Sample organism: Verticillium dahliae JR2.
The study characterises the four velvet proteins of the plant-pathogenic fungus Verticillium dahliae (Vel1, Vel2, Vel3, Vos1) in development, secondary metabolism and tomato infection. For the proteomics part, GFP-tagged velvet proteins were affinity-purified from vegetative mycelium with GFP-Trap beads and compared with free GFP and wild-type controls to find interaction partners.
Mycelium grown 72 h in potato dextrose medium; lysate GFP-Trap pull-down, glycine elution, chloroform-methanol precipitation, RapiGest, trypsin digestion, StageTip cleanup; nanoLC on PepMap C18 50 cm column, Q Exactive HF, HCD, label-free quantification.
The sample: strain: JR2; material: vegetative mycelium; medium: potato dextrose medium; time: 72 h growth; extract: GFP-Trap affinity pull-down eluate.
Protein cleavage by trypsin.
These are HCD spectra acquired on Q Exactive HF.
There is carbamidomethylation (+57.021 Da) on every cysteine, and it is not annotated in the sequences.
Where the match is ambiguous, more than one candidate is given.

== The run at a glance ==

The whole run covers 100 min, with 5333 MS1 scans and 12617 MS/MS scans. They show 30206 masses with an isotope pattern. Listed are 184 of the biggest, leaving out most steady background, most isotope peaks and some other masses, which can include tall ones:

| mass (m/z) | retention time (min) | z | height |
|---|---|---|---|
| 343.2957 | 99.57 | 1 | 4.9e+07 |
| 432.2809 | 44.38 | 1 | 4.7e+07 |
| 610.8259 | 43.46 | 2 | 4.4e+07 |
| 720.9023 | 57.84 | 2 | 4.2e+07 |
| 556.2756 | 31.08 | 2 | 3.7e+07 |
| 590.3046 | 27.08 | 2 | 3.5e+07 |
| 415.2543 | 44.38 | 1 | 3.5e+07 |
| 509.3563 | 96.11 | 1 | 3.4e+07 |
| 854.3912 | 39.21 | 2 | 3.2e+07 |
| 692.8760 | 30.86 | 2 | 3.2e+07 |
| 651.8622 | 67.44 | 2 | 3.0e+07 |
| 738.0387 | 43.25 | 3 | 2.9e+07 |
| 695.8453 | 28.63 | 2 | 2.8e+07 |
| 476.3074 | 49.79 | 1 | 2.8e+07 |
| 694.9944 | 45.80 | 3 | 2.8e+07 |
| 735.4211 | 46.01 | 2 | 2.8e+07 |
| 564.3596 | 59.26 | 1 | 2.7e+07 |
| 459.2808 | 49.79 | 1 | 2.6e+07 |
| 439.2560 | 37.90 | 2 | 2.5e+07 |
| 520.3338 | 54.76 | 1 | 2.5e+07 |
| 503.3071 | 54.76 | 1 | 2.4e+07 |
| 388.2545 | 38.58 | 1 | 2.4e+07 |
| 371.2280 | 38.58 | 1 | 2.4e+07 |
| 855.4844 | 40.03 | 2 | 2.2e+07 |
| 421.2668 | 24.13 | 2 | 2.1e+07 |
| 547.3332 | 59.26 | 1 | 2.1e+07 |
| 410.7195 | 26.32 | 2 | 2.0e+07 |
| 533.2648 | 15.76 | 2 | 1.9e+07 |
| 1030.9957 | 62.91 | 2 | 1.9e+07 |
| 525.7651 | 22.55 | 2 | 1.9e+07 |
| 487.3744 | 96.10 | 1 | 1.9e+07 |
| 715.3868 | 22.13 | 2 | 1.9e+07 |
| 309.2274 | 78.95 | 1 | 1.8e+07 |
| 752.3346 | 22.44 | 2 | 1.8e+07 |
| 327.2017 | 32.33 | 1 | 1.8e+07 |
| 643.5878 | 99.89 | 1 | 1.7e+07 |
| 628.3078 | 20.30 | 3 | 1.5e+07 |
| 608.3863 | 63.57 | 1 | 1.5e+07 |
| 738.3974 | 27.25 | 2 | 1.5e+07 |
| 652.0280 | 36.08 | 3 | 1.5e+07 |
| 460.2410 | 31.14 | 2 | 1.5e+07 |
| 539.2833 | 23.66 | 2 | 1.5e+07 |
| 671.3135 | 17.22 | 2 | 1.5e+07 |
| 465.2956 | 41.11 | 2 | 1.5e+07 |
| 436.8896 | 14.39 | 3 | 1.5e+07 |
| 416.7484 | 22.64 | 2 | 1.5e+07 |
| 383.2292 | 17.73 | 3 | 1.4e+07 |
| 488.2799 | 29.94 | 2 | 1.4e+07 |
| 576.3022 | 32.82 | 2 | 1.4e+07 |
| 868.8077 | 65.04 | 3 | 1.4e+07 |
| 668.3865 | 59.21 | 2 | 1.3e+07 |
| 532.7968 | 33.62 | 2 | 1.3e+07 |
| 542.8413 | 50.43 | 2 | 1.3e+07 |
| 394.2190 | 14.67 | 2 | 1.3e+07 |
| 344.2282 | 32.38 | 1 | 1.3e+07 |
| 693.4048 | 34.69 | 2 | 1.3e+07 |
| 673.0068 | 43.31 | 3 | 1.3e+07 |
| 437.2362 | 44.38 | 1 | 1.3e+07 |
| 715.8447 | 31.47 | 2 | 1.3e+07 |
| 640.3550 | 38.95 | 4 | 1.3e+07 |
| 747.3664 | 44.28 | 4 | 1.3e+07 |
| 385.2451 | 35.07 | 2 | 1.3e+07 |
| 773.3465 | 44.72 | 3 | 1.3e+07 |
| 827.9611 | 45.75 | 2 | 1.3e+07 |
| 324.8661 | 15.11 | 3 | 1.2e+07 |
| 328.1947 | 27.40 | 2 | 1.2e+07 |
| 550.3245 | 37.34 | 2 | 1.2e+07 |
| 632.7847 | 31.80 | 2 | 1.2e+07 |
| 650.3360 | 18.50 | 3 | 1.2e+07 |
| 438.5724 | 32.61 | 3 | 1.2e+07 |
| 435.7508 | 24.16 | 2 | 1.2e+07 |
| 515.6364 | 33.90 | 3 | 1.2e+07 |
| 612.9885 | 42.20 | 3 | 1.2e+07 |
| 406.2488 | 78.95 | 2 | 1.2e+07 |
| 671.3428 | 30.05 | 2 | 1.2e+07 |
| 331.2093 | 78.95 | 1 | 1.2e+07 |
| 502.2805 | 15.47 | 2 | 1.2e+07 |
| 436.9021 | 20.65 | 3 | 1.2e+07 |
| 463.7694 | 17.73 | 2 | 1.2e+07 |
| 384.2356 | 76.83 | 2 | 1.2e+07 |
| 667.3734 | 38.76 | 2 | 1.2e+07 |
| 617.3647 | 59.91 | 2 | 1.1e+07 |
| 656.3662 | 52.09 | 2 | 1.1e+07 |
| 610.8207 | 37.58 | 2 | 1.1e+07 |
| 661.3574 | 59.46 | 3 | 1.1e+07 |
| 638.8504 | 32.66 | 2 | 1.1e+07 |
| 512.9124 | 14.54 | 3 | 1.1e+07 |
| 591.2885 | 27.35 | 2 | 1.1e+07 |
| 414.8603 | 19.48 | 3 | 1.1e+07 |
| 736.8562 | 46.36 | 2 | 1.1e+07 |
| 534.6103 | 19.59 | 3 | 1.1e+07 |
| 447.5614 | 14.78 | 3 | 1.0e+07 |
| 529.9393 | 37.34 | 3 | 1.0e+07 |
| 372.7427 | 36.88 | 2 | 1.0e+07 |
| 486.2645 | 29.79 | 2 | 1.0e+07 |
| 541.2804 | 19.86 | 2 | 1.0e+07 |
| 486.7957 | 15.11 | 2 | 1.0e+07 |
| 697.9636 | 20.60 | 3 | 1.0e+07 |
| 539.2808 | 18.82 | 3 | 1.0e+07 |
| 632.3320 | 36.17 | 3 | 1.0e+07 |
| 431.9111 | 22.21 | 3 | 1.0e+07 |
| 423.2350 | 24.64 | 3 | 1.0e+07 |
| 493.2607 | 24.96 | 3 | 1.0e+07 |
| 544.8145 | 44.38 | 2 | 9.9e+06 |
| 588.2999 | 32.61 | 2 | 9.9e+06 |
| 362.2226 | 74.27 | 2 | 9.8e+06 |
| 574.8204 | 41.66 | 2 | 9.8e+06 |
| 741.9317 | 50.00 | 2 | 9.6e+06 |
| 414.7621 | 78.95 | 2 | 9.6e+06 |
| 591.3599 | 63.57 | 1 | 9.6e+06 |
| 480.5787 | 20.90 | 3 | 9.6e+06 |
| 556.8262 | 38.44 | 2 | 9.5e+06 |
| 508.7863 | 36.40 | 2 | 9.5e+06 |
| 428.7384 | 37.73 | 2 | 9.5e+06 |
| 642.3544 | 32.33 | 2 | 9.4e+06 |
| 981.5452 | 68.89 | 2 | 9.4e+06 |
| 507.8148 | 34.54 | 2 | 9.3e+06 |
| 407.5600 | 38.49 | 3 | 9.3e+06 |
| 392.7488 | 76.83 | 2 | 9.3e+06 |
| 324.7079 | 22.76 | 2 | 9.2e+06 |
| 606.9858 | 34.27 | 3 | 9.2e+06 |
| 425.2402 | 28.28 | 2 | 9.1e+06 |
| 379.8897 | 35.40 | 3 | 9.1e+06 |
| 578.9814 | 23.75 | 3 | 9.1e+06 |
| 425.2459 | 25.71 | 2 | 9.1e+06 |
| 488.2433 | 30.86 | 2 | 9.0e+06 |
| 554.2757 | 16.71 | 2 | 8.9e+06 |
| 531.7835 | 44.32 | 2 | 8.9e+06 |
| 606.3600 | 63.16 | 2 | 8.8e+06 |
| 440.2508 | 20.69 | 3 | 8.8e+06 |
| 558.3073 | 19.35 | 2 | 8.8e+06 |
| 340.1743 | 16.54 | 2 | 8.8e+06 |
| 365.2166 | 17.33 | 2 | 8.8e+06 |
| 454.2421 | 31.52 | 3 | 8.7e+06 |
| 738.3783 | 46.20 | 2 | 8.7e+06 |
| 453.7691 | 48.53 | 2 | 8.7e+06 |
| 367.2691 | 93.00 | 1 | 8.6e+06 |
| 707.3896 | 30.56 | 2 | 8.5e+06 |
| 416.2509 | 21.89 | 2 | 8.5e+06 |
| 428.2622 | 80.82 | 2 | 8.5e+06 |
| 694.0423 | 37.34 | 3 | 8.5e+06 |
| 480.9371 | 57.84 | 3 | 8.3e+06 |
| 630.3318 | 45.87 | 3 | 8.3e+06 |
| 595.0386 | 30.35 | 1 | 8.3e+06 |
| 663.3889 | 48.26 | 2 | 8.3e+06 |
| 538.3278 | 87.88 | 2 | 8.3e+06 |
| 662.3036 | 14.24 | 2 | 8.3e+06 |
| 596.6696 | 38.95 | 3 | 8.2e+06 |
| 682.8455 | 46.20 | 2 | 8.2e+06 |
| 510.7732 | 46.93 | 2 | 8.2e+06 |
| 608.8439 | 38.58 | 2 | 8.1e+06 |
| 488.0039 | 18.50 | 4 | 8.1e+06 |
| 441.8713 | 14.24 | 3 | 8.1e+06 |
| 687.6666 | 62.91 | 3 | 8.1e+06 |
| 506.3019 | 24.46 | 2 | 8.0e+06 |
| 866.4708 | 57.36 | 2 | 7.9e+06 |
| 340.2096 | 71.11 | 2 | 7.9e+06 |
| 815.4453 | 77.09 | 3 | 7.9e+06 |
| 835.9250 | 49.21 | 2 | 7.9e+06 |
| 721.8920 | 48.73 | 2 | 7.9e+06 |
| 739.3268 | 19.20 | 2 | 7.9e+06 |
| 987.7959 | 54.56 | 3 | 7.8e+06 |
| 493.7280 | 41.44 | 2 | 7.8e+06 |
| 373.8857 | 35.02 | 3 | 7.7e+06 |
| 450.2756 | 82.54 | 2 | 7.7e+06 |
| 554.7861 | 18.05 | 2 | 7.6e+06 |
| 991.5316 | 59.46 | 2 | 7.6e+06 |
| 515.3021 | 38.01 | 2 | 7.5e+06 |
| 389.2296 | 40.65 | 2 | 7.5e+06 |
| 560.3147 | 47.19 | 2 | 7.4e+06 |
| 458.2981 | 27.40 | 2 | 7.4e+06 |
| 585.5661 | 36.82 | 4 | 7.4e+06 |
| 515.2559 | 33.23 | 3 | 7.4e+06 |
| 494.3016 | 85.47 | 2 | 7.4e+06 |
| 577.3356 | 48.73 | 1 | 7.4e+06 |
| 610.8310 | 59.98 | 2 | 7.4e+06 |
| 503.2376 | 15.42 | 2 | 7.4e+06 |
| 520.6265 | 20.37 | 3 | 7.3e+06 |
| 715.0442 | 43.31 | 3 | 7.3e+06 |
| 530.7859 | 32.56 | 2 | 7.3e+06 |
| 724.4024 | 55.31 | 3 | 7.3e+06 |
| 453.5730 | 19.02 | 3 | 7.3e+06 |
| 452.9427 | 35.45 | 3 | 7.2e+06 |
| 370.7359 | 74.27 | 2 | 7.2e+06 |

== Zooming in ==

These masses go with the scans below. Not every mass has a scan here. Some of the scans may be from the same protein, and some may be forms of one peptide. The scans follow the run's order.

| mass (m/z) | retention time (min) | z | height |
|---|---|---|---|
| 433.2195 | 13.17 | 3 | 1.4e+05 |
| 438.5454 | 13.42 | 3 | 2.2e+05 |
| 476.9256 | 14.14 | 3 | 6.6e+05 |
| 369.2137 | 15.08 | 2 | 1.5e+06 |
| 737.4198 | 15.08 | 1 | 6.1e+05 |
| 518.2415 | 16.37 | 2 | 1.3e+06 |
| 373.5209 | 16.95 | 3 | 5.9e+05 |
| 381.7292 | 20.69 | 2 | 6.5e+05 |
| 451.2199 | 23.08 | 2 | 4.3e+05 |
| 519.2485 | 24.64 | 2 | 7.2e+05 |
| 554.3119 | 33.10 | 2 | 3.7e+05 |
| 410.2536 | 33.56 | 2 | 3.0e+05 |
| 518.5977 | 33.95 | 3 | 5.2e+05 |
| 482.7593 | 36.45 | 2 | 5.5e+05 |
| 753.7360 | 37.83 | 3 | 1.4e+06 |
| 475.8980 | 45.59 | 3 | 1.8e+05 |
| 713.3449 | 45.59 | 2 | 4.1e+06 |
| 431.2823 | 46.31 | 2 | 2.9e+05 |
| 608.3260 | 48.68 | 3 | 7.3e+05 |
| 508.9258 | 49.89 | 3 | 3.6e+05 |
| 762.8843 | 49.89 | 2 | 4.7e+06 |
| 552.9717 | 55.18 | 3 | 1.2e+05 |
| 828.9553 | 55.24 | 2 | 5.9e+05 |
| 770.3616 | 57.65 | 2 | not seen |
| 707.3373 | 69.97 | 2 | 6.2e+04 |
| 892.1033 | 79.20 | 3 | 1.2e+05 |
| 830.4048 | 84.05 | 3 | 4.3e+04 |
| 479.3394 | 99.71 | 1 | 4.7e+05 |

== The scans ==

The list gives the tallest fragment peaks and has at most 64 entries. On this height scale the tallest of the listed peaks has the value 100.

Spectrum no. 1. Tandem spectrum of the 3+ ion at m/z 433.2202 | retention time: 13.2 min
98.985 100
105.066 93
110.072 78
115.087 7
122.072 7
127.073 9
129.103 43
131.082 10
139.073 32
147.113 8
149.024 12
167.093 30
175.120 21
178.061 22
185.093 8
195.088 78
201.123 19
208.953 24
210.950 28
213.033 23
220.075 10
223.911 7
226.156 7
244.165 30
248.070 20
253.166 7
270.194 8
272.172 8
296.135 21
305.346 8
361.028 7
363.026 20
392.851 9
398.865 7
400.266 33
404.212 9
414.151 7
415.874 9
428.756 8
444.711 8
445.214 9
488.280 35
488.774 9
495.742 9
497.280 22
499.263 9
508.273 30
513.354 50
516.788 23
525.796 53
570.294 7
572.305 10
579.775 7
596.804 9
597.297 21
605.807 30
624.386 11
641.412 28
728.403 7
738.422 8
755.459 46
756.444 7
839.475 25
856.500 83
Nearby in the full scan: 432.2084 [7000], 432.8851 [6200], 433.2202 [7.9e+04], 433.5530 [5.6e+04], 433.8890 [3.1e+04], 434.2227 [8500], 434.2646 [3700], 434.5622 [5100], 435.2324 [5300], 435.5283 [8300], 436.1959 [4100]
First choice: SCGHTNQLRPK
Confidence in the match: 99%
Protein: Ubiquitin-like domain-containing protein (BJF96_g2492, A0A444S8I4)
Peaks accounted for: 110.072 [imm(H)] | 129.103 [y1-18] | 147.113 [y1] | 167.093 [int(GH-28)] | 195.088 [int(GH)] | 220.075 [a2] | 226.156 [y2-18] | 244.165 [y2] | 248.070 [b2] | 270.194 [int(LR)] | 296.135 [int(GHT)] | 400.266 [y3] | 404.212 [y10^3] | 428.756 [y7^2] | 488.280 [y8-18^2] | 488.774 [y8-17^2] | 497.280 [y8^2] | 513.354 [y4] | 516.788 [y9-18^2] | 525.796 [y9^2] | 596.804 [y10-18^2] | 597.297 [y10-17^2] | 605.807 [y10^2] | 624.386 [y5-17] | 641.412 [y5] | 738.422 [y6-17] | 755.459 [y6] | 839.475 [y7-17] | 856.500 [y7]

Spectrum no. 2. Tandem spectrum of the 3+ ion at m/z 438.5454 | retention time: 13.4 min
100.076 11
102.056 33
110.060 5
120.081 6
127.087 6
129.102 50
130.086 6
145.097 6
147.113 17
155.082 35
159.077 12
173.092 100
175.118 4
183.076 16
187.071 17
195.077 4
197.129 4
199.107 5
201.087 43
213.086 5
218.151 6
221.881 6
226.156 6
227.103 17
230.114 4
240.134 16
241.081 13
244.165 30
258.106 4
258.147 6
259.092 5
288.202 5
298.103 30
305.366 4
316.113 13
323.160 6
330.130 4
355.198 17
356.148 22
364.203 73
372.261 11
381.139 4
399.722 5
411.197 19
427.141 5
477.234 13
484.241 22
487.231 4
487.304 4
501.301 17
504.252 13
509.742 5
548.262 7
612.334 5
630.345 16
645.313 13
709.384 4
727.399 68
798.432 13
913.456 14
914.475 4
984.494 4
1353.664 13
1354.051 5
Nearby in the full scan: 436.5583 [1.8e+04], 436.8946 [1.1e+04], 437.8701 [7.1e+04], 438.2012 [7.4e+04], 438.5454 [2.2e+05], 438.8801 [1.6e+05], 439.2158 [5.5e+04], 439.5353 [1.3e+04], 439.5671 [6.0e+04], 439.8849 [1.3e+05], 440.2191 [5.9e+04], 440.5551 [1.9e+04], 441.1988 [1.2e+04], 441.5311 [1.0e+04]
First choice: AEEADAPEEKPK
Confidence in the match: 99%
Protein: thioredoxin-dependent peroxiredoxin (BJF96_g2631, A0A2J8CB00)
Peaks accounted for: 102.056 [imm(E)] | 129.102 [y1-18] | 130.086 [y1-17] | 147.113 [y1] | 159.077 [int(AD-28)] | 173.092 [a2] | 183.076 [b2-18] | 187.071 [int(AD)] | 199.107 [int(PE-28)] | 201.087 [b2] | 226.156 [y2-18] | 227.103 [int(PE)] | 240.134 [int(EK-18)] | 241.081 [int(EE-18)] | 244.165 [y2] | 258.147 [int(EK)] | 259.092 [int(EE)] | 298.103 [int(EAD-18)] | 316.113 [int(EAD)] | 330.130 [b3] | 355.198 [y6-18^2] | 364.203 [y6^2] | 372.261 [y3] | 399.722 [y7^2] | 484.241 [y9-17^2] | 501.301 [y4] | 612.334 [y5-18] | 630.345 [y5] | 709.384 [y6-18] | 727.399 [y6] | 798.432 [y7] | 913.456 [y8] | 984.494 [y9]

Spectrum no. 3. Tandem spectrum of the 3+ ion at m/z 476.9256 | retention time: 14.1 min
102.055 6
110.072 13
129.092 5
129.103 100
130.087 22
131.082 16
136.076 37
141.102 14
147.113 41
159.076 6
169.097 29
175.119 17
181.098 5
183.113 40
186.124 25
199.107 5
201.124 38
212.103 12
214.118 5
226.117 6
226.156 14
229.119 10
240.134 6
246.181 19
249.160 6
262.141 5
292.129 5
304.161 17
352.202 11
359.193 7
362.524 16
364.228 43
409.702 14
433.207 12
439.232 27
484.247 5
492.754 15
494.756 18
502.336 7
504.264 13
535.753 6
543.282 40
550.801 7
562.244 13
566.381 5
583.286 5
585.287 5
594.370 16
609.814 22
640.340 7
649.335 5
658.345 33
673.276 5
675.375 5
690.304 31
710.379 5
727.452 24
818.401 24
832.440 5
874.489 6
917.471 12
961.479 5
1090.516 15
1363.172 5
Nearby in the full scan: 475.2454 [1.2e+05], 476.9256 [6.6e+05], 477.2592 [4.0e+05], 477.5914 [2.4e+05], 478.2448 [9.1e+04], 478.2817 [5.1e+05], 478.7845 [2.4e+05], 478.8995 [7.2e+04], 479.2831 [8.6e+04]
First choice: LPKEEEAKEEVK
Confidence in the match: 99%
Protein: peptidylprolyl isomerase (BJF96_g730, A0AA44WQX5)
Peaks accounted for: 102.055 [imm(E)] | 129.103 [y1-18] | 130.087 [y1-17] | 147.113 [y1] | 246.181 [y2] | 352.202 [y6^2] | 439.232 [y11^3] | 504.264 [y4] | 583.286 [b10-18^2] | 609.814 [y10^2] | 649.335 [y11-18^2] | 658.345 [y11^2] | 832.440 [y7] | 961.479 [y8] | 1090.516 [y9]

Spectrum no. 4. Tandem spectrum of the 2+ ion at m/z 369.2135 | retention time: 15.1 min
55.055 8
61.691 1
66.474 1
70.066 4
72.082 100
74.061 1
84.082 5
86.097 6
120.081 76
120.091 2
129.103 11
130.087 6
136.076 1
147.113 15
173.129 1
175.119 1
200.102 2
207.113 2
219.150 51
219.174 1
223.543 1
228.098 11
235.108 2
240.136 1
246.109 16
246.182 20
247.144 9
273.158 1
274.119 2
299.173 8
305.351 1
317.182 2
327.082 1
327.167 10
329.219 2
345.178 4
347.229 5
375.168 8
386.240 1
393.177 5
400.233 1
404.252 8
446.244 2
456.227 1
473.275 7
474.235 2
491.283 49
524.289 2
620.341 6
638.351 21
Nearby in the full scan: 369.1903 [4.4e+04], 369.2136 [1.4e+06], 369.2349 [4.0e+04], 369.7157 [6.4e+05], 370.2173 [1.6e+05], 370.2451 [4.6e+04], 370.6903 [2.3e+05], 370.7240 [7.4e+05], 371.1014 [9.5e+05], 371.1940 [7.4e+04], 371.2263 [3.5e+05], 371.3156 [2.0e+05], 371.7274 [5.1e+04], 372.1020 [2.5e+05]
First choice: VFSGTVK
Confidence in the match: 99%
Protein: Elongation factor 2 (BJF96_g2398, A0A2J8CTE7)
Peaks accounted for: 72.082 [imm(V)] | 74.061 [imm(T)] | 84.082 [imm(K-17)] | 120.081 [imm(F)] | 129.103 [y1-18] | 130.087 [y1-17] | 147.113 [y1] | 207.113 [int(FS-28)] | 219.150 [a2] | 228.098 [int(SGT-18)] | 235.108 [int(FS)] | 246.109 [int(SGT)] | 246.182 [y2] | 247.144 [b2] | 329.219 [y3-18] | 345.178 [int(SGTV)] | 347.229 [y3] | 386.240 [y4-18] | 393.177 [int(FSGT)] | 404.252 [y4] | 473.275 [y5-18] | 474.235 [b5-18] | 491.283 [y5] | 620.341 [y6-18] | 638.351 [y6]

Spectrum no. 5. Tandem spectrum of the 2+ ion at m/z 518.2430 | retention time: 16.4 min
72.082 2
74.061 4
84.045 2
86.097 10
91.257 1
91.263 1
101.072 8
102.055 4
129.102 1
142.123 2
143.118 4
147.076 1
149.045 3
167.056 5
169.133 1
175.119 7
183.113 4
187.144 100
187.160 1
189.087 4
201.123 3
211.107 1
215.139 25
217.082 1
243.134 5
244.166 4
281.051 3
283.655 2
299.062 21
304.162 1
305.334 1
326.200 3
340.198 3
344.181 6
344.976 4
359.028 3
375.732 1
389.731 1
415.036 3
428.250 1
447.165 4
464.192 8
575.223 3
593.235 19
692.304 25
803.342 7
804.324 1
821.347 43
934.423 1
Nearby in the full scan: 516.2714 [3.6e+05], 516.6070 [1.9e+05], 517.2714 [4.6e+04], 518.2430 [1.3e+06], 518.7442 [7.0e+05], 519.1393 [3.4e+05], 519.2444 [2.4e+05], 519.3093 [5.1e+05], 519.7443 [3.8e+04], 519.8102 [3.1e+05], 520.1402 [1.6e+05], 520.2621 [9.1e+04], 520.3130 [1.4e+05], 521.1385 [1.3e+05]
First choice: TLEVECER
Confidence in the match: 99%
Protein: peptidylprolyl isomerase (BJF96_g730, A0AA44WQX5)
Peaks accounted for: 72.082 [imm(V)] | 74.061 [a1] | 84.045 [imm(E-18)] | 86.097 [imm(L/I)] | 102.055 [imm(E)] | 175.119 [y1] | 187.144 [a2] | 215.139 [b2] | 243.134 [int(LE)] | 304.162 [y2] | 344.181 [b3] | 447.165 [y3-17] | 464.192 [y3] | 575.223 [y4-18] | 593.235 [y4] | 692.304 [y5] | 803.342 [y6-18] | 804.324 [y6-17] | 821.347 [y6] | 934.423 [y7]

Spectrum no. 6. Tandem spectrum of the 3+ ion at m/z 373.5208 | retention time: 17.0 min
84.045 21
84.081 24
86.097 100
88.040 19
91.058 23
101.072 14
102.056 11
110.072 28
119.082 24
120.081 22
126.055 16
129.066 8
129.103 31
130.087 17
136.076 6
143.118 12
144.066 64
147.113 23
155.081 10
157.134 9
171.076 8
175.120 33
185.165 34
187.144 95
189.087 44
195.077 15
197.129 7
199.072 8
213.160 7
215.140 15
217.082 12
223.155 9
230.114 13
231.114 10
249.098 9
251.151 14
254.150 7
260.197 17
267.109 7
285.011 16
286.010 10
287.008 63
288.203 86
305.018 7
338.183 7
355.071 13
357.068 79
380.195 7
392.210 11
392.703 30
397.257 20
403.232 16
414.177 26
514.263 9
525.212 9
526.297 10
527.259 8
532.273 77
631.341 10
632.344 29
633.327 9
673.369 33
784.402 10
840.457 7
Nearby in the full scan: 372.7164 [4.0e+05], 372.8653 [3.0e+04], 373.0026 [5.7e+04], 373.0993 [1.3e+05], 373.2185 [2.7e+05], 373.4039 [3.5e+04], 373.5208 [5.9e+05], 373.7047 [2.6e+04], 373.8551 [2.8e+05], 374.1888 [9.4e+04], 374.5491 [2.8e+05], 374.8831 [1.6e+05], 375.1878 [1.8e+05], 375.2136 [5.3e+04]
First choice: DTTQFEHIK
Confidence in the match: 99%
Protein: GST C-terminal domain-containing protein (BJF96_g2439, A0A2J8DIH4)
Peaks accounted for: 84.045 [imm(E-18)] | 84.081 [imm(K-17)] | 86.097 [imm(L/I)] | 88.040 [a1] | 101.072 [imm(Q)] | 102.056 [imm(E)] | 110.072 [imm(H)] | 120.081 [imm(F)] | 129.103 [y1-18] | 130.087 [y1-17] | 147.113 [y1] | 189.087 [a2] | 199.072 [b2-18] | 217.082 [b2] | 260.197 [y2] | 380.195 [int(EHI)] | 392.210 [y6-18^2] | 392.703 [y6-17^2] | 397.257 [y3] | 414.177 [int(FEH)] | 526.297 [y4] | 527.259 [int(FEHI)] | 673.369 [y5] | 784.402 [y6-17]

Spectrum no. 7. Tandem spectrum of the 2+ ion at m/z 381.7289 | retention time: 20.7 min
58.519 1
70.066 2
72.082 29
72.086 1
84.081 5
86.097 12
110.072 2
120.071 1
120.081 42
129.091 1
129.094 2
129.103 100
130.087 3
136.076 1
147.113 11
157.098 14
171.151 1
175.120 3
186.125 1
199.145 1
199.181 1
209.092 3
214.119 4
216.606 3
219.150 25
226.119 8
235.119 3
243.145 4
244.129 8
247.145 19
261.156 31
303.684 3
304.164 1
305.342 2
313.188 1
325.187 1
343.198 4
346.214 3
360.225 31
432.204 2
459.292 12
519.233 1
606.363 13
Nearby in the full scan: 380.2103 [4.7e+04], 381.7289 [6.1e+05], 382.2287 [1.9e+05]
First choice: GVFVVNK
Confidence in the match: 99%
Protein: thioredoxin-dependent peroxiredoxin (BJF96_g2631, A0A2J8CB00)
Peaks accounted for: 72.082 [imm(V)] | 84.081 [imm(K-17)] | 120.081 [imm(F)] | 129.103 [a2] | 130.087 [y1-17] | 147.113 [y1] | 157.098 [b2] | 171.151 [int(VV-28)] | 186.125 [int(VN-28)] | 199.145 [int(VV)] | 214.119 [int(VN)] | 219.150 [int(VF-28)] | 243.145 [y2-18] | 244.129 [y2-17] | 247.145 [int(VF)] | 261.156 [y2] | 303.684 [y5^2] | 304.164 [b3] | 313.188 [int(VVN)] | 343.198 [y3-17] | 346.214 [int(VFV)] | 360.225 [y3] | 459.292 [y4] | 606.363 [y5]

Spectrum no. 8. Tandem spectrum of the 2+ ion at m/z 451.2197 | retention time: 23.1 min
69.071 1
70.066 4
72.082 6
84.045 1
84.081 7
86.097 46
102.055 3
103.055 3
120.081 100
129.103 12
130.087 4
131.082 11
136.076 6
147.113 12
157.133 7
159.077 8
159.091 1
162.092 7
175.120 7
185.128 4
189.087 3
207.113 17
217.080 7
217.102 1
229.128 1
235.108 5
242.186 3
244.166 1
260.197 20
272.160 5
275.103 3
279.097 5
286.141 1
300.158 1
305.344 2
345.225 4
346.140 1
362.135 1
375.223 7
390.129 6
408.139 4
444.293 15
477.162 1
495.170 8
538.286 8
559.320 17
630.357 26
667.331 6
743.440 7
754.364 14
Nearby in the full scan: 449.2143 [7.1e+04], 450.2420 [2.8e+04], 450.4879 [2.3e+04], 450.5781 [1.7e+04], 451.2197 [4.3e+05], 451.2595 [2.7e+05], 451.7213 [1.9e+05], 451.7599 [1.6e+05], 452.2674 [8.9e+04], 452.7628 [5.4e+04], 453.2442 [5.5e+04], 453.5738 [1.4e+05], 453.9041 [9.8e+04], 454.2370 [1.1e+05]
First choice: FSEYDLK
Confidence in the match: 99%
Protein: DNA sliding clamp PCNA (VDGE_04316, A0A444S3J5)
Peaks accounted for: 84.045 [imm(E-18)] | 84.081 [imm(K-17)] | 86.097 [imm(L/I)] | 102.055 [imm(E)] | 120.081 [imm(F)] | 129.103 [y1-18] | 130.087 [y1-17] | 136.076 [imm(Y)] | 147.113 [y1] | 207.113 [a2] | 235.108 [b2] | 242.186 [y2-18] | 260.197 [y2] | 279.097 [int(YD)] | 346.140 [b3-18] | 375.223 [y3] | 390.129 [int(EYD-18)] | 408.139 [int(EYD)] | 495.170 [int(SEYD)] | 538.286 [y4] | 667.331 [y5] | 754.364 [y6]
Apparently also in the isolation window: SAIADVVAR, 2+, precursor 451.26. Ions: 159.077 [b2] | 175.120 [y1] | 272.160 [b3] | 345.225 [y3] | 444.293 [y4] | 559.320 [y5] | 630.357 [y6] | 743.440 [y7]

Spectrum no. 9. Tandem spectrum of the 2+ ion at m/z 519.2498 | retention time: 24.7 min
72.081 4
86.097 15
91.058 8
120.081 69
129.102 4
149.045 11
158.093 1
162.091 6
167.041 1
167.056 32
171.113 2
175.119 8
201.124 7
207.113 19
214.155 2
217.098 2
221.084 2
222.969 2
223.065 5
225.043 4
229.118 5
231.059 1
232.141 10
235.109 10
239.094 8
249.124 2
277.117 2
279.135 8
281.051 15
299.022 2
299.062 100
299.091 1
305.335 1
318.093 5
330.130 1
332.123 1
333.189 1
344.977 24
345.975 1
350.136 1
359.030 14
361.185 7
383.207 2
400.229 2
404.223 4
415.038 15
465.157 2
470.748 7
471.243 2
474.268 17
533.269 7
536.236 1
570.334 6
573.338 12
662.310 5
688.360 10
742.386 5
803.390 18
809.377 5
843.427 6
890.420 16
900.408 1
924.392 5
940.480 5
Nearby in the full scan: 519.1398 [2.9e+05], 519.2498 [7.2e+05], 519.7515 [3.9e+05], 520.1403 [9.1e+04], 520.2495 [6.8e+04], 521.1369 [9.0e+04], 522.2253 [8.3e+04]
First choice: FSDDVIEGR
Confidence in the match: 99%
Protein: Sorting nexin-3 (BJF96_g10160, A0AA45AGU7)
Peaks accounted for: 72.081 [imm(V)] | 86.097 [imm(L/I)] | 120.081 [imm(F)] | 158.093 [y1-17] | 175.119 [y1] | 207.113 [a2] | 217.098 [b2-18] | 232.141 [y2] | 235.109 [b2] | 318.093 [int(SDD)] | 330.130 [int(DDV)] | 332.123 [b3-18] | 350.136 [b3] | 361.185 [y3] | 465.157 [b4] | 474.268 [y4] | 573.338 [y5] | 688.360 [y6] | 803.390 [y7] | 890.420 [y8]

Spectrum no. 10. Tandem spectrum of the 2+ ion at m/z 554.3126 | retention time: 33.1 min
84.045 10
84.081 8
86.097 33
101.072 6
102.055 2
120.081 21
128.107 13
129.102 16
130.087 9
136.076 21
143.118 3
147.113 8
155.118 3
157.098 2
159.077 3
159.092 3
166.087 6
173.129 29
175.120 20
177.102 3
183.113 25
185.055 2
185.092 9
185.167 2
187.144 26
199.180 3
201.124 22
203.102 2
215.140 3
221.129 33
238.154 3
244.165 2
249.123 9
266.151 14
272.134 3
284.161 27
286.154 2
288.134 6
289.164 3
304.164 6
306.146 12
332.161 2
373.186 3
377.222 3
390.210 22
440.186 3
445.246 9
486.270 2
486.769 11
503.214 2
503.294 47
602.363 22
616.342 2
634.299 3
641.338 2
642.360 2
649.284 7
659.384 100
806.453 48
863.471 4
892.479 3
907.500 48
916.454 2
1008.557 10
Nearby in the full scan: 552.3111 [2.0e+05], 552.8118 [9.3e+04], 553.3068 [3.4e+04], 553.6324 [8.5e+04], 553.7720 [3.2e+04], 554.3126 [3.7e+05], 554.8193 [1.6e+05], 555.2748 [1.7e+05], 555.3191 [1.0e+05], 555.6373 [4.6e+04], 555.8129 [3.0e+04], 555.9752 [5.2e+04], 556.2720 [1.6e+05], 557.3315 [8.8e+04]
First choice: VTTFGVLTNR
Confidence in the match: 99%
Protein: Endonuclease/exonuclease/phosphatase domain-containing protein (BJF96_g9246, A0A2J8FC20)
Peaks accounted for: 86.097 [imm(L/I)] | 120.081 [imm(F)] | 129.102 [int(GV-28)] | 157.098 [int(GV)] | 173.129 [a2] | 175.120 [y1] | 183.113 [b2-18] | 185.092 [int(TT-18)] | 187.144 [int(LT-28)] | 201.124 [b2] | 203.102 [int(TT)] | 215.140 [int(LT)] | 221.129 [int(TF-28)] | 249.123 [int(TF)] | 272.134 [y2-17] | 284.161 [b3-18] | 288.134 [int(TFG-18)] | 289.164 [y2] | 304.164 [int(FGV)] | 306.146 [int(TFG)] | 373.186 [y3-17] | 390.210 [y3] | 445.246 [y8-18^2] | 486.270 [y4-17] | 503.294 [y4] | 602.363 [y5] | 642.360 [y6-17] | 659.384 [y6] | 806.453 [y7] | 907.500 [y8] | 1008.557 [y9]

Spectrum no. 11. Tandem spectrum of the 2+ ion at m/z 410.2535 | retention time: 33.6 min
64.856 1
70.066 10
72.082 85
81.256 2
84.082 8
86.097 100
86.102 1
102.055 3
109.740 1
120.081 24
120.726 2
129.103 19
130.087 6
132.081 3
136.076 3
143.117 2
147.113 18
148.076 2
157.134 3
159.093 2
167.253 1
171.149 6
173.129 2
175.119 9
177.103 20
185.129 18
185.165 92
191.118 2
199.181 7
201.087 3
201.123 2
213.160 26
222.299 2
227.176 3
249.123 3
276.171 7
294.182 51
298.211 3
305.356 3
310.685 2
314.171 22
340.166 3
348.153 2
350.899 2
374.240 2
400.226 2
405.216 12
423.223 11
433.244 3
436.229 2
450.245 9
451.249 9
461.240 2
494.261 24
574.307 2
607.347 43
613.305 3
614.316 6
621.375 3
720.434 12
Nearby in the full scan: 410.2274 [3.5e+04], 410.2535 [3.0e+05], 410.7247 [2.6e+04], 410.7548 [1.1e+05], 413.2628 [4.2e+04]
First choice: VLLAEFK
Confidence in the match: 99%
Protein: FAD/NAD(P)-binding domain-containing protein (BJF96_g3201, A0AA44WLJ6)
Peaks accounted for: 72.082 [imm(V)] | 84.082 [imm(K-17)] | 86.097 [imm(L/I)] | 102.055 [imm(E)] | 120.081 [imm(F)] | 129.103 [y1-18] | 130.087 [y1-17] | 147.113 [y1] | 157.134 [int(LA-28)] | 185.129 [int(LA)] | 185.165 [a2] | 199.181 [int(LL-28)] | 201.087 [int(AE)] | 213.160 [b2] | 227.176 [int(LL)] | 276.171 [y2-18] | 294.182 [y2] | 298.211 [int(LLA)] | 314.171 [int(LAE)] | 348.153 [int(AEF)] | 405.216 [y3-18] | 423.223 [y3] | 461.240 [int(LAEF)] | 494.261 [y4] | 607.347 [y5] | 720.434 [y6]

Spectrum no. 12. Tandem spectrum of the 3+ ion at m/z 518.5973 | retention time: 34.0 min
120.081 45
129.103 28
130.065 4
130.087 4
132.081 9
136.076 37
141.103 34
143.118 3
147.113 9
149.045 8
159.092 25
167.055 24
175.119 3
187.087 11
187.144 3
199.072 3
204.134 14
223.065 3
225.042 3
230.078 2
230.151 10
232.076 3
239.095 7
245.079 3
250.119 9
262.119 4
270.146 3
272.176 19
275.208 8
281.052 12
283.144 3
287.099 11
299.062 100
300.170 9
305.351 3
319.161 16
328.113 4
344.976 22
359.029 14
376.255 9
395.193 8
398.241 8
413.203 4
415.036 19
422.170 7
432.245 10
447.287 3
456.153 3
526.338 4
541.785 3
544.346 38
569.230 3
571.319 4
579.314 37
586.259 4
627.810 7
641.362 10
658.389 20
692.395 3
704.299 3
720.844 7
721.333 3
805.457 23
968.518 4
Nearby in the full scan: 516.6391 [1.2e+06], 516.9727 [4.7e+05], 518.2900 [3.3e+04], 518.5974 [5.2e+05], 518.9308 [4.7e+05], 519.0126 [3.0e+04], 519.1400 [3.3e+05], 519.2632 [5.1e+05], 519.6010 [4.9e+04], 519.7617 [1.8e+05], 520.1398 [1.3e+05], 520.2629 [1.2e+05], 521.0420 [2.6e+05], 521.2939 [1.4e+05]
First choice: LWGDNYFNPATKK
Confidence in the match: 99%
Protein: Elongation factor 2 (BJF96_g2398, A0A2J8CTE7)
Peaks accounted for: 120.081 [imm(F)] | 129.103 [y1-18] | 130.087 [y1-17] | 136.076 [imm(Y)] | 147.113 [y1] | 159.092 [imm(W)] | 270.146 [int(PAT)] | 272.176 [a2] | 275.208 [y2] | 287.099 [int(GDN)] | 300.170 [b2] | 376.255 [y3] | 398.241 [int(PATK)] | 526.338 [y5-18] | 541.785 [y9^2] | 544.346 [y5] | 569.230 [b5-17] | 586.259 [b5] | 627.810 [y11^2] | 641.362 [y6-17] | 658.389 [y6] | 720.844 [y12^2] | 805.457 [y7] | 968.518 [y8]

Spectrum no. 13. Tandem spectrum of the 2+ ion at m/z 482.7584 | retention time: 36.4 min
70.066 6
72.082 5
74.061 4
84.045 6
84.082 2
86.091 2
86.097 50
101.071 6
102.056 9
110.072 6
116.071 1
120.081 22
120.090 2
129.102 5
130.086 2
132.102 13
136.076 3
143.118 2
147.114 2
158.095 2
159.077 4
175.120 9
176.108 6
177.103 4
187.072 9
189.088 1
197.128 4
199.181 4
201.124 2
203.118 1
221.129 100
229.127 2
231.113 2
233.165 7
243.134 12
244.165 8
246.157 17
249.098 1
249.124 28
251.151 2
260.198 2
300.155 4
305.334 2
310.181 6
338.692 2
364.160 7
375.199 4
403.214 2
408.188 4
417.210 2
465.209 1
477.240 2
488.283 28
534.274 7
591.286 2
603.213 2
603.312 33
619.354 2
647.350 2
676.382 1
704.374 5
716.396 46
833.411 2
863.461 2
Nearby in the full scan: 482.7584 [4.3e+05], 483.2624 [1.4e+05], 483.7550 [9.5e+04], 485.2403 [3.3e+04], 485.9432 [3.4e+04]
First choice: TFIDLEAR
Confidence in the match: 99%
Protein: Carrier domain-containing protein (VDGE_09763, A0A444RPY1)
Peaks accounted for: 74.061 [a1] | 84.045 [imm(E-18)] | 86.097 [imm(L/I)] | 102.056 [imm(E)] | 120.081 [imm(F)] | 158.095 [y1-17] | 175.120 [y1] | 221.129 [a2] | 229.127 [y2-17] | 231.113 [b2-18] | 243.134 [int(LE)] | 246.157 [y2] | 249.124 [b2] | 375.199 [y3] | 477.240 [b4] | 488.283 [y4] | 603.312 [y5] | 716.396 [y6] | 863.461 [y7]

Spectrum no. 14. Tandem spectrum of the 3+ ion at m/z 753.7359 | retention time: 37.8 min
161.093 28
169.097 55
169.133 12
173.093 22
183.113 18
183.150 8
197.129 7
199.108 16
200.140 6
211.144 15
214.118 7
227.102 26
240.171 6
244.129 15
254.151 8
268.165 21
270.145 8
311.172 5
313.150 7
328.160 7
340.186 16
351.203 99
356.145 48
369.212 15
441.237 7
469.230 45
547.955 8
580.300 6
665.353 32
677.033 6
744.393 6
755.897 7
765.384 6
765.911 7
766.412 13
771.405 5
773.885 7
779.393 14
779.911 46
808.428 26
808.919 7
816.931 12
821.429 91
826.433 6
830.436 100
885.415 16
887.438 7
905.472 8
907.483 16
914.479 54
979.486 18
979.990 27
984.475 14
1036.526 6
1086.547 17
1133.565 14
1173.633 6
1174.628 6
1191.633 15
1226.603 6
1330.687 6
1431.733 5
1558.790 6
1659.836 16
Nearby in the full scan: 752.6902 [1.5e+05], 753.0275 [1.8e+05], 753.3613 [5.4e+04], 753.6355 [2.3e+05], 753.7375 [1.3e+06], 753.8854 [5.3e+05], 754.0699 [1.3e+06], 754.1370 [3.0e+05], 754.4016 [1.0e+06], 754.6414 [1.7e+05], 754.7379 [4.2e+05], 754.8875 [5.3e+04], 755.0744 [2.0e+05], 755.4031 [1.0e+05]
First choice: LPEEPVNKPEPVTGATPAVTAAA
Confidence in the match: 99%
Protein: Meiotic expression up-regulated protein 6 PH domain-containing protein (BJF96_g829, A0AA44WS14)
Peaks accounted for: 161.093 [y2] | 169.097 [int(PA)] | 169.133 [int(PV-28)] | 173.093 [int(AT)] | 183.150 [a2] | 197.129 [int(PV)] | 199.108 [int(TP)] | 211.144 [b2] | 214.118 [y3-18] | 227.102 [int(PE)] | 244.129 [int(TAA)] | 268.165 [int(PAV)] | 270.145 [int(ATP)] | 311.172 [int(PVN)] | 340.186 [b3] | 356.145 [int(PEE)] | 369.212 [int(TPAV)] | 441.237 [a4] | 469.230 [b4] | 665.353 [b6] | 744.393 [b14^2] | 771.405 [b15-17^2] | 779.393 [b7] | 779.911 [b15^2] | 821.429 [b16-18^2] | 830.436 [b16^2] | 905.472 [b18-18^2] | 907.483 [b8] | 914.479 [b18^2]

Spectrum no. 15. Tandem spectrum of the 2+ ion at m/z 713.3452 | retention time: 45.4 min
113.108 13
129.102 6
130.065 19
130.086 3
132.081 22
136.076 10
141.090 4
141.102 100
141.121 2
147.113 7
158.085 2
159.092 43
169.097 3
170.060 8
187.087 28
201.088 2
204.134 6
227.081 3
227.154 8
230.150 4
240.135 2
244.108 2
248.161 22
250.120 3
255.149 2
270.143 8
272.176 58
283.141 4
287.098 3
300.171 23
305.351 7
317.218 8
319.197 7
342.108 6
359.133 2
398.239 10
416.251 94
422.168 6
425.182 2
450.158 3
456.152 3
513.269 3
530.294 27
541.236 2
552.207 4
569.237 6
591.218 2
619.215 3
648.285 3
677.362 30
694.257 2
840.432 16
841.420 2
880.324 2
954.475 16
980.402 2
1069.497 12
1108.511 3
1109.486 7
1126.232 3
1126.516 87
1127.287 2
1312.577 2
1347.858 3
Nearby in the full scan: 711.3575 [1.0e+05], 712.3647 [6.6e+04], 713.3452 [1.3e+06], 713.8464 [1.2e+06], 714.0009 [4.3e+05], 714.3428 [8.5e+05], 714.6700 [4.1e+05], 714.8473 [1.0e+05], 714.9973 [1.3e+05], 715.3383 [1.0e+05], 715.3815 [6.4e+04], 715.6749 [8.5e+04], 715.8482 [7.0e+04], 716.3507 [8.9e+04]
Against scan 12, this peptide measures about 128.09 Da lighter. The peaks in common include scan 12's b2 and y1. Moved by the same mass: scan 12's y3 to 248.161 (y2 here), y5 to 416.251 (y4 here), y6 to 530.294 (y5 here), y7 to 677.362 (y6 here), y8 to 840.432 (y7 here).
First choice: LWGDNYFNPATK
Confidence in the match: 98%
Protein: Elongation factor 2 (BJF96_g2398, A0A2J8CTE7)
Peaks accounted for: 129.102 [y1-18] | 130.086 [y1-17] | 136.076 [imm(Y)] | 141.102 [int(PA-28)] | 147.113 [y1] | 159.092 [imm(W)] | 169.097 [int(PA)] | 230.150 [y2-18] | 244.108 [int(WG)] | 248.161 [y2] | 270.143 [int(PAT)] | 272.176 [a2] | 283.141 [int(NPA)] | 287.098 [int(GDN)] | 300.171 [b2] | 319.197 [y3] | 359.133 [int(WGD)] | 398.239 [y4-18] | 416.251 [y4] | 425.182 [int(NYF)] | 513.269 [y5-17] | 530.294 [y5] | 569.237 [b5-17] | 648.285 [y11-17^2] | 677.362 [y6] | 840.432 [y7] | 954.475 [y8] | 1069.497 [y9] | 1108.511 [y10-18] | 1109.486 [y10-17] | 1126.516 [y10]

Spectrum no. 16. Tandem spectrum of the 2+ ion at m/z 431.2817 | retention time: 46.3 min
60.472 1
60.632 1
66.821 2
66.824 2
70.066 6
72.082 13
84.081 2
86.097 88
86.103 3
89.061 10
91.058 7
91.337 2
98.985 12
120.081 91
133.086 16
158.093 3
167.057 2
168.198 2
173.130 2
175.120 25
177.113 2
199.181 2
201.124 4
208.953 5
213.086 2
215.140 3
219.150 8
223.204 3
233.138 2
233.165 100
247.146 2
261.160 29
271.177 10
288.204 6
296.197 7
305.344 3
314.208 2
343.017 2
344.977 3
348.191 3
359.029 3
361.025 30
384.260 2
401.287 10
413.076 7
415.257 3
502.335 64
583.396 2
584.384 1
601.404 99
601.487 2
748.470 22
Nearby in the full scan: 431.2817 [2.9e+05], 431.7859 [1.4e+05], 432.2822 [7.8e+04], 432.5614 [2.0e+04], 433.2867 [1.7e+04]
First choice: LFVTLIR
Confidence in the match: 99%
Protein: GST C-terminal domain-containing protein (BJF96_g2439, A0A2J8DIH4)
Peaks accounted for: 72.082 [imm(V)] | 86.097 [imm(L/I)] | 120.081 [imm(F)] | 158.093 [y1-17] | 173.130 [int(VT-28)] | 175.120 [y1] | 201.124 [int(VT)] | 215.140 [int(TL)] | 219.150 [int(FV-28)] | 233.165 [a2] | 247.146 [int(FV)] | 261.160 [b2] | 271.177 [y2-17] | 288.204 [y2] | 296.197 [int(VTL-18)] | 314.208 [int(VTL)] | 348.191 [int(FVT)] | 384.260 [y3-17] | 401.287 [y3] | 502.335 [y4] | 583.396 [y5-18] | 601.404 [y5] | 748.470 [y6]

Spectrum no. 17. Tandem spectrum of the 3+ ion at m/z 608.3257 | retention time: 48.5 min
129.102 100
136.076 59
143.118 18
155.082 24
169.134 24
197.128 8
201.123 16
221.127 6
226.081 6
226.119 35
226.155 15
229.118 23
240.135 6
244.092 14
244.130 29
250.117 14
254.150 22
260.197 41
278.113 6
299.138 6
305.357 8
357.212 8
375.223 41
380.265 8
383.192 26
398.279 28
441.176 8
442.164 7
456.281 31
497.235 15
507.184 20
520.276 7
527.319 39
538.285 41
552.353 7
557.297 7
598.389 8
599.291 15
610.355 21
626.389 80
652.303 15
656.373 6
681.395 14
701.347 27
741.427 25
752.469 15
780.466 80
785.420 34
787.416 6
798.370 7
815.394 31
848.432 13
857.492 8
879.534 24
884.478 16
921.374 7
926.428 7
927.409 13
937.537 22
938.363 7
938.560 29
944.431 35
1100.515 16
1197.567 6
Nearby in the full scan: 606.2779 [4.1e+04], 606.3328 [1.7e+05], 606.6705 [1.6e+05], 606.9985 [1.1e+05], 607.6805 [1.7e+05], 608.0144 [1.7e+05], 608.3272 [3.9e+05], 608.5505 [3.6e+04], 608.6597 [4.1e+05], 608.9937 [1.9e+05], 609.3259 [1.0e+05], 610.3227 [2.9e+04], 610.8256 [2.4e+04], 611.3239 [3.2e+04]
First choice: GIKVEVPGVENYYDKL
Confidence in the match: 99%
Protein: Elongation factor 2 (BJF96_g2398, A0A2J8CTE7)
Peaks accounted for: 136.076 [imm(Y)] | 143.118 [a2] | 155.082 [int(PG)] | 169.134 [int(VP-28)] | 197.128 [int(VP)] | 201.123 [int(VE-28)] | 226.081 [int(EN-18)] | 229.118 [int(VE)] | 244.092 [int(EN)] | 244.130 [int(DK)] | 250.117 [int(NY-28)] | 254.150 [int(VPG)] | 260.197 [y2] | 278.113 [int(NY)] | 357.212 [y3-18] | 375.223 [y3] | 380.265 [b4-18] | 383.192 [int(EVPG)] | 398.279 [b4] | 441.176 [int(NYY)] | 442.164 [int(YYD)] | 456.281 [int(KVEV)] | 497.235 [int(PGVEN)] | 520.276 [y4-18] | 527.319 [b5] | 538.285 [y4] | 598.389 [a6] | 599.291 [y10^2] | 626.389 [b6] | 701.347 [y5] | 752.469 [a8] | 780.466 [b8] | 798.370 [y6-17] | 815.394 [y6] | 879.534 [b9] | 926.428 [y7-18] | 927.409 [y7-17] | 944.431 [y7] | 1100.515 [y9] | 1197.567 [y10]

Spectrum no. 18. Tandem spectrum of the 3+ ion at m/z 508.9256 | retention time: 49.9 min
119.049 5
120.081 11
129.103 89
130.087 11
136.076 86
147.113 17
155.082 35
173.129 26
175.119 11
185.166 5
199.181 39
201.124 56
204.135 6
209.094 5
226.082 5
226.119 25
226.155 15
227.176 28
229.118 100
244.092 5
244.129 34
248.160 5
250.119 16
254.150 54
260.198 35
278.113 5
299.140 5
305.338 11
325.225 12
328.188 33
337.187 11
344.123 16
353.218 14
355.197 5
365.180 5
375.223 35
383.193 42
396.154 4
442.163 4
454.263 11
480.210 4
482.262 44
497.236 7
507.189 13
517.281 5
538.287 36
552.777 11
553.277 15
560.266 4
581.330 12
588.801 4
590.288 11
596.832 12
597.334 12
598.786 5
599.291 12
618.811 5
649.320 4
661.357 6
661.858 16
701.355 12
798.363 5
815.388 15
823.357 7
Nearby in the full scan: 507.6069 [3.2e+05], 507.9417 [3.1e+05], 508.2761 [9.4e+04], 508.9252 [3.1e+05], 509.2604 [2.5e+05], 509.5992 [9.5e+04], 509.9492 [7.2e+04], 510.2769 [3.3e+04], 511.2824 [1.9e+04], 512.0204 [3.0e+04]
Compared with scan 17, this peptide measures about 298.20 Da lighter. Recurring here: that scan's y2, y3, y4, y5, y6 and y10^2. Shifted by that mass: that scan's b5 to 229.118 (b2 here), b6 to 328.188 (b3 here), b8 to 482.262 (b5 here), b9 to 581.330 (b6 here).
First choice: VEVPGVENYYDKL
Confidence in the match: 99%
Protein: Elongation factor 2 (BJF96_g2398, A0A2J8CTE7)
Peaks accounted for: 136.076 [imm(Y)] | 155.082 [int(PG)] | 201.124 [a2] | 226.082 [int(EN-18)] | 229.118 [b2] | 244.092 [int(EN)] | 244.129 [int(DK)] | 250.119 [int(NY-28)] | 254.150 [int(VPG)] | 260.198 [y2] | 278.113 [int(NY)] | 328.188 [b3] | 353.218 [int(VPGV)] | 375.223 [y3] | 383.193 [int(EVPG)] | 442.163 [int(YYD)] | 454.263 [a5] | 482.262 [b5] | 497.236 [int(PGVEN)] | 538.287 [y4] | 581.330 [b6] | 590.288 [y10-18^2] | 599.291 [y10^2] | 701.355 [y5] | 798.363 [y6-17] | 815.388 [y6]

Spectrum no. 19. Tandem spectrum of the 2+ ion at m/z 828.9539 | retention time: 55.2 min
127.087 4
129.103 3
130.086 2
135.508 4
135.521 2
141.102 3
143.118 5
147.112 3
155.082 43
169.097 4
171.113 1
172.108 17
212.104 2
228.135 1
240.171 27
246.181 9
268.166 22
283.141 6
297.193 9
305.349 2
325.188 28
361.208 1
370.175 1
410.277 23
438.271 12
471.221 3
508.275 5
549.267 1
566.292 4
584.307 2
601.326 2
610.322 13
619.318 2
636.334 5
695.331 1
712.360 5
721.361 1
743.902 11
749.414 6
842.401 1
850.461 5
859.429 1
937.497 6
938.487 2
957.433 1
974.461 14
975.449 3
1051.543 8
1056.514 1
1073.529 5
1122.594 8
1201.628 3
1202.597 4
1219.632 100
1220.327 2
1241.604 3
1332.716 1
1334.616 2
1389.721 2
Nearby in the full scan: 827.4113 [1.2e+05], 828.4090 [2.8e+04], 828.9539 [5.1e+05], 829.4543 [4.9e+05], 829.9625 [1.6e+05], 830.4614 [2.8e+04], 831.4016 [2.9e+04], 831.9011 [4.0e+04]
First choice: GLPGIPANSTLQFDVK
Confidence in the match: 99%
Protein: FK506-binding protein (BJF96_g8497, A0AA44WCD8)
Peaks accounted for: 127.087 [int(PG-28)] | 129.103 [y1-18] | 130.086 [y1-17] | 141.102 [int(PA-28)] | 143.118 [a2] | 147.112 [y1] | 155.082 [int(PG)] | 169.097 [int(PA)] | 171.113 [b2] | 240.171 [a3] | 246.181 [y2] | 268.166 [b3] | 283.141 [int(PAN)] | 297.193 [a4] | 325.188 [b4] | 361.208 [y3] | 370.175 [int(PANS)] | 410.277 [a5] | 438.271 [b5] | 471.221 [int(PANST)] | 508.275 [y4] | 584.307 [int(PANSTL)] | 610.322 [y11^2] | 636.334 [y5] | 743.902 [y14^2] | 749.414 [y6] | 850.461 [y7] | 937.497 [y8] | 1051.543 [y9] | 1201.628 [y11-18] | 1202.597 [y11-17] | 1219.632 [y11] | 1332.716 [y12]

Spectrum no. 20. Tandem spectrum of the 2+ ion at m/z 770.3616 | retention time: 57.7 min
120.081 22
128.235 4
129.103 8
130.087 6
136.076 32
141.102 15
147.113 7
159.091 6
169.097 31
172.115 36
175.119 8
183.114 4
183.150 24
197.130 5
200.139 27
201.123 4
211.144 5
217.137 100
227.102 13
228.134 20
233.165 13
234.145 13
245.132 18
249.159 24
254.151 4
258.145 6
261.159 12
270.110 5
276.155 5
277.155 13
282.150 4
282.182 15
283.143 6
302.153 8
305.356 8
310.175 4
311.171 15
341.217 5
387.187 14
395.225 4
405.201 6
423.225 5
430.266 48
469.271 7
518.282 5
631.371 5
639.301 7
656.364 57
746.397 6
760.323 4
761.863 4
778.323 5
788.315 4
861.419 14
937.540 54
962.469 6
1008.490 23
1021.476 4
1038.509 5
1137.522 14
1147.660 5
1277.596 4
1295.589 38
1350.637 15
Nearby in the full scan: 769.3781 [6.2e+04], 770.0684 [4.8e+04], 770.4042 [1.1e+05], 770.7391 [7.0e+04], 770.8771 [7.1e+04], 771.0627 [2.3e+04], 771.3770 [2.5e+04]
First choice: MLGTEFDDLIEEK
Confidence in the match: 90%
Protein: GST C-terminal domain-containing protein (BJF96_g2439, A0A2J8DIH4)
Peaks accounted for: 120.081 [imm(F)] | 129.103 [y1-18] | 130.087 [y1-17] | 147.113 [y1] | 217.137 [a2] | 245.132 [b2] | 258.145 [y2-18] | 276.155 [y2] | 302.153 [b3] | 387.187 [y3-18] | 405.201 [y3] | 518.282 [y4] | 631.371 [y5] | 639.301 [y11-18^2] | 746.397 [y6] | 761.863 [p-17^2] | 861.419 [y7] | 1008.490 [y8] | 1137.522 [y9] | 1277.596 [y11-18] | 1295.589 [y11]

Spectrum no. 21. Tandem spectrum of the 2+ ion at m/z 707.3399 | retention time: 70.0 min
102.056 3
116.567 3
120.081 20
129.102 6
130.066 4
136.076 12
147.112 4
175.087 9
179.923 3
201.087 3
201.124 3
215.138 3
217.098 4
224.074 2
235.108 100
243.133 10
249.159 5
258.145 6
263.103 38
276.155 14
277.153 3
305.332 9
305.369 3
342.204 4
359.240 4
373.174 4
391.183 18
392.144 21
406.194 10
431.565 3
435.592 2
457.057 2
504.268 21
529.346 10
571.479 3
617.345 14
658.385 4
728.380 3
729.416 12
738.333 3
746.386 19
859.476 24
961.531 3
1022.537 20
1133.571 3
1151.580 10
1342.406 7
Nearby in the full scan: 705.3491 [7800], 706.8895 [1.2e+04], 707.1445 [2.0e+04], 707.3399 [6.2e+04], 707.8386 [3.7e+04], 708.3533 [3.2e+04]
First choice: DFEYLEILDEK
Confidence in the match: 90%
Protein: isoleucine--tRNA ligase (BJF96_g9303, A0AA44W9Q7)
Peaks accounted for: 102.056 [imm(E)] | 120.081 [imm(F)] | 129.102 [y1-18] | 136.076 [imm(Y)] | 147.112 [y1] | 215.138 [int(LE-28)] | 235.108 [a2] | 243.133 [int(LE)] | 249.159 [int(YL-28)] | 258.145 [y2-18] | 263.103 [b2] | 276.155 [y2] | 277.153 [int(YL)] | 342.204 [int(ILD)] | 373.174 [y3-18] | 391.183 [y3] | 392.144 [b3] | 406.194 [int(EYL)] | 504.268 [y4] | 617.345 [y5] | 728.380 [y6-18] | 746.386 [y6] | 859.476 [y7] | 1022.537 [y8] | 1133.571 [y9-18] | 1151.580 [y9]

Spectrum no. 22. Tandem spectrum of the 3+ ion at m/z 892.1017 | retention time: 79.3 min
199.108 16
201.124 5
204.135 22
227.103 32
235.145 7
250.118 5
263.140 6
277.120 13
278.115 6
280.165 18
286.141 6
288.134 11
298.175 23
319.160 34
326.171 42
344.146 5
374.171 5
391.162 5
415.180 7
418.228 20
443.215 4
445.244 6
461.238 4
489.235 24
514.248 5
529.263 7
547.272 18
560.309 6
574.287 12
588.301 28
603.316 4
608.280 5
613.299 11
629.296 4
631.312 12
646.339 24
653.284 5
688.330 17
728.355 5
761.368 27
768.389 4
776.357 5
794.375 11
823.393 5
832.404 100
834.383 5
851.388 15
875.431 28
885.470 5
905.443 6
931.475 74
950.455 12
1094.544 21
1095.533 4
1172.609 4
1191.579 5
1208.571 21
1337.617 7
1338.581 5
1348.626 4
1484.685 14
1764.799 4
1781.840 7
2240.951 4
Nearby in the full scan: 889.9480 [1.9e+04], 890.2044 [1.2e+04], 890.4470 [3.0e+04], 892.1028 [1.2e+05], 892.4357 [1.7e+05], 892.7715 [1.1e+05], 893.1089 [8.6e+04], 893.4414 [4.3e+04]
First choice: GTFPEVYVPTVFENYVADVEVDGK
Confidence in the match: 99%
Protein: GTP-binding protein rhoA (BJF96_g312, A0A2J8FP51)
Peaks accounted for: 199.108 [int(PT)] | 201.124 [int(TV)] | 204.135 [y2] | 227.103 [int(PE)] | 235.145 [int(VY-28)] | 250.118 [int(NY-28)] | 263.140 [int(VY)] | 277.120 [int(FE)] | 278.115 [int(NY)] | 280.165 [int(VPT-18)] | 286.141 [int(VAD)] | 288.134 [b3-18] | 298.175 [int(VPT)] | 319.160 [y3] | 326.171 [int(PEV)] | 344.146 [int(DVE)] | 374.171 [int(FPE)] | 391.162 [int(FEN)] | 415.180 [int(ADVE)] | 418.228 [y4] | 443.215 [int(DVEV)] | 445.244 [int(PTVF)] | 461.238 [int(YVPT)] | 489.235 [int(PEVY)] | 529.263 [y5-18] | 547.272 [y5] | 574.287 [int(PTVFE)] | 588.301 [int(PEVYV)] | 603.316 [a6] | 613.299 [b6-18] | 631.312 [b6] | 646.339 [y6] | 688.330 [int(PTVFEN)] | 761.368 [y7] | 776.357 [b7-18] | 794.375 [b7] | 832.404 [y8] | 834.383 [y15-17^2] | 875.431 [b8-18] | 931.475 [y9] | 1094.544 [y10] | 1172.609 [b11-18] | 1208.571 [y11] | 1337.617 [y12] | 1484.685 [y13] | 1764.799 [y16-17] | 1781.840 [y16]

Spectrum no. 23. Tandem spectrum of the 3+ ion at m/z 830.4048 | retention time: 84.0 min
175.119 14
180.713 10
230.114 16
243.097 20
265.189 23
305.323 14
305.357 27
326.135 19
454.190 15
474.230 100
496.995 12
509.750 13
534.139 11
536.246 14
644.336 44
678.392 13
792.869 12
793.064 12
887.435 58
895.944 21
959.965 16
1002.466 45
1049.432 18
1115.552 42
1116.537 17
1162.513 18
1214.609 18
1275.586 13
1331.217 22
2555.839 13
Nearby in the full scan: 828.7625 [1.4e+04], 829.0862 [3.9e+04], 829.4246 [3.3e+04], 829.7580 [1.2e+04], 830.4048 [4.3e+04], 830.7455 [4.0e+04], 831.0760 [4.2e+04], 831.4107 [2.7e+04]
First choice: not identified

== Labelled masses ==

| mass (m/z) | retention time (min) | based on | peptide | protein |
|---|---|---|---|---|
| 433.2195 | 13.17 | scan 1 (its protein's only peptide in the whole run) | SCGHTNQLRPK | Ubiquitin-like domain-containing protein (A0A444S8I4) (rests on one peptide) |
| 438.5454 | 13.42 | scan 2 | AEEADAPEEKPK | thioredoxin-dependent peroxiredoxin (A0A2J8CB00) |
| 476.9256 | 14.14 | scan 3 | LPKEEEAKEEVK | peptidylprolyl isomerase (A0AA44WQX5) |
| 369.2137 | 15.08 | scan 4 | VFSGTVK | Elongation factor 2 (A0A2J8CTE7) |
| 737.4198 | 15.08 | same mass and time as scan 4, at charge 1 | VFSGTVK | Elongation factor 2 (A0A2J8CTE7) |
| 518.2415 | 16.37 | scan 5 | TLEVECER | peptidylprolyl isomerase (A0AA44WQX5) |
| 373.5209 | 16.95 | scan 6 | DTTQFEHIK | GST C-terminal domain-containing protein (A0A2J8DIH4) |
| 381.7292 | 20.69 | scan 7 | GVFVVNK | thioredoxin-dependent peroxiredoxin (A0A2J8CB00) |
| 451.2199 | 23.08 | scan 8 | FSEYDLK | DNA sliding clamp PCNA (A0A444S3J5) |
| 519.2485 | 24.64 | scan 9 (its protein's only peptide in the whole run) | FSDDVIEGR | Sorting nexin-3 (A0AA45AGU7) (rests on one peptide) |
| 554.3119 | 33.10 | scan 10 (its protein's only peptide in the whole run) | VTTFGVLTNR | Endonuclease/exonuclease/phosphatase domain-containing protein (A0A2J8FC20) (rests on one peptide) |
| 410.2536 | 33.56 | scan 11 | VLLAEFK | FAD/NAD(P)-binding domain-containing protein (A0AA44WLJ6) |
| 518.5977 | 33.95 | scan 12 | LWGDNYFNPATKK | Elongation factor 2 (A0A2J8CTE7) |
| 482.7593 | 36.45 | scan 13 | TFIDLEAR | Carrier domain-containing protein (A0A444RPY1) |
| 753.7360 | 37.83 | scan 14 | LPEEPVNKPEPVTGATPAVTAAA | Meiotic expression up-regulated protein 6 PH domain-containing protein (A0AA44WS14) |
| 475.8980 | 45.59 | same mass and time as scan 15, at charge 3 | LWGDNYFNPATK | Elongation factor 2 (A0A2J8CTE7) |
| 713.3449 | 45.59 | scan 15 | LWGDNYFNPATK | Elongation factor 2 (A0A2J8CTE7) |
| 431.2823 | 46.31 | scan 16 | LFVTLIR | GST C-terminal domain-containing protein (A0A2J8DIH4) |
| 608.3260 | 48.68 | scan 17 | GIKVEVPGVENYYDKL | Elongation factor 2 (A0A2J8CTE7) |
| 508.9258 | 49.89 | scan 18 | VEVPGVENYYDKL | Elongation factor 2 (A0A2J8CTE7) |
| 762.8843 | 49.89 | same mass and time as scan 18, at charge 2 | VEVPGVENYYDKL | Elongation factor 2 (A0A2J8CTE7) |
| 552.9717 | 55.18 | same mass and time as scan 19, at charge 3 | GLPGIPANSTLQFDVK | FK506-binding protein (A0AA44WCD8) |
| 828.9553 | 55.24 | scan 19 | GLPGIPANSTLQFDVK | FK506-binding protein (A0AA44WCD8) |
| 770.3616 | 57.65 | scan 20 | MLGTEFDDLIEEK | GST C-terminal domain-containing protein (A0A2J8DIH4) |
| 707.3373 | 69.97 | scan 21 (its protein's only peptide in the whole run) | DFEYLEILDEK | isoleucine--tRNA ligase (A0AA44W9Q7) (rests on one peptide) |
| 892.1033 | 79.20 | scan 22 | GTFPEVYVPTVFENYVADVEVDGK | GTP-binding protein rhoA (A0A2J8FP51) |
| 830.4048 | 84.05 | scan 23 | unassigned | - |
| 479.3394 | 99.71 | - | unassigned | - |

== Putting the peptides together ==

- Scans 2 and 7: 2 peptides of thioredoxin-dependent peroxiredoxin (BJF96_g2631, A0A2J8CB00). These scans cover residues 98-109 and 240-246 of its 282 residues.
- Scans 3 and 5: 2 peptides of peptidylprolyl isomerase (BJF96_g730, A0AA44WQX5). These scans cover residues 29-36 and 141-152 of its 194 residues.
- Scans 4, 12, 15, 17 and 18: 5 peptides of Elongation factor 2 (BJF96_g2398, A0A2J8CTE7). These scans cover residues 246-258, 401-407 and 829-844 of its 844 residues.
- Scans 6, 16 and 20: 3 peptides of GST C-terminal domain-containing protein (BJF96_g2439, A0A2J8DIH4). These scans cover residues 160-172, 255-261 and 300-308 of its 345 residues.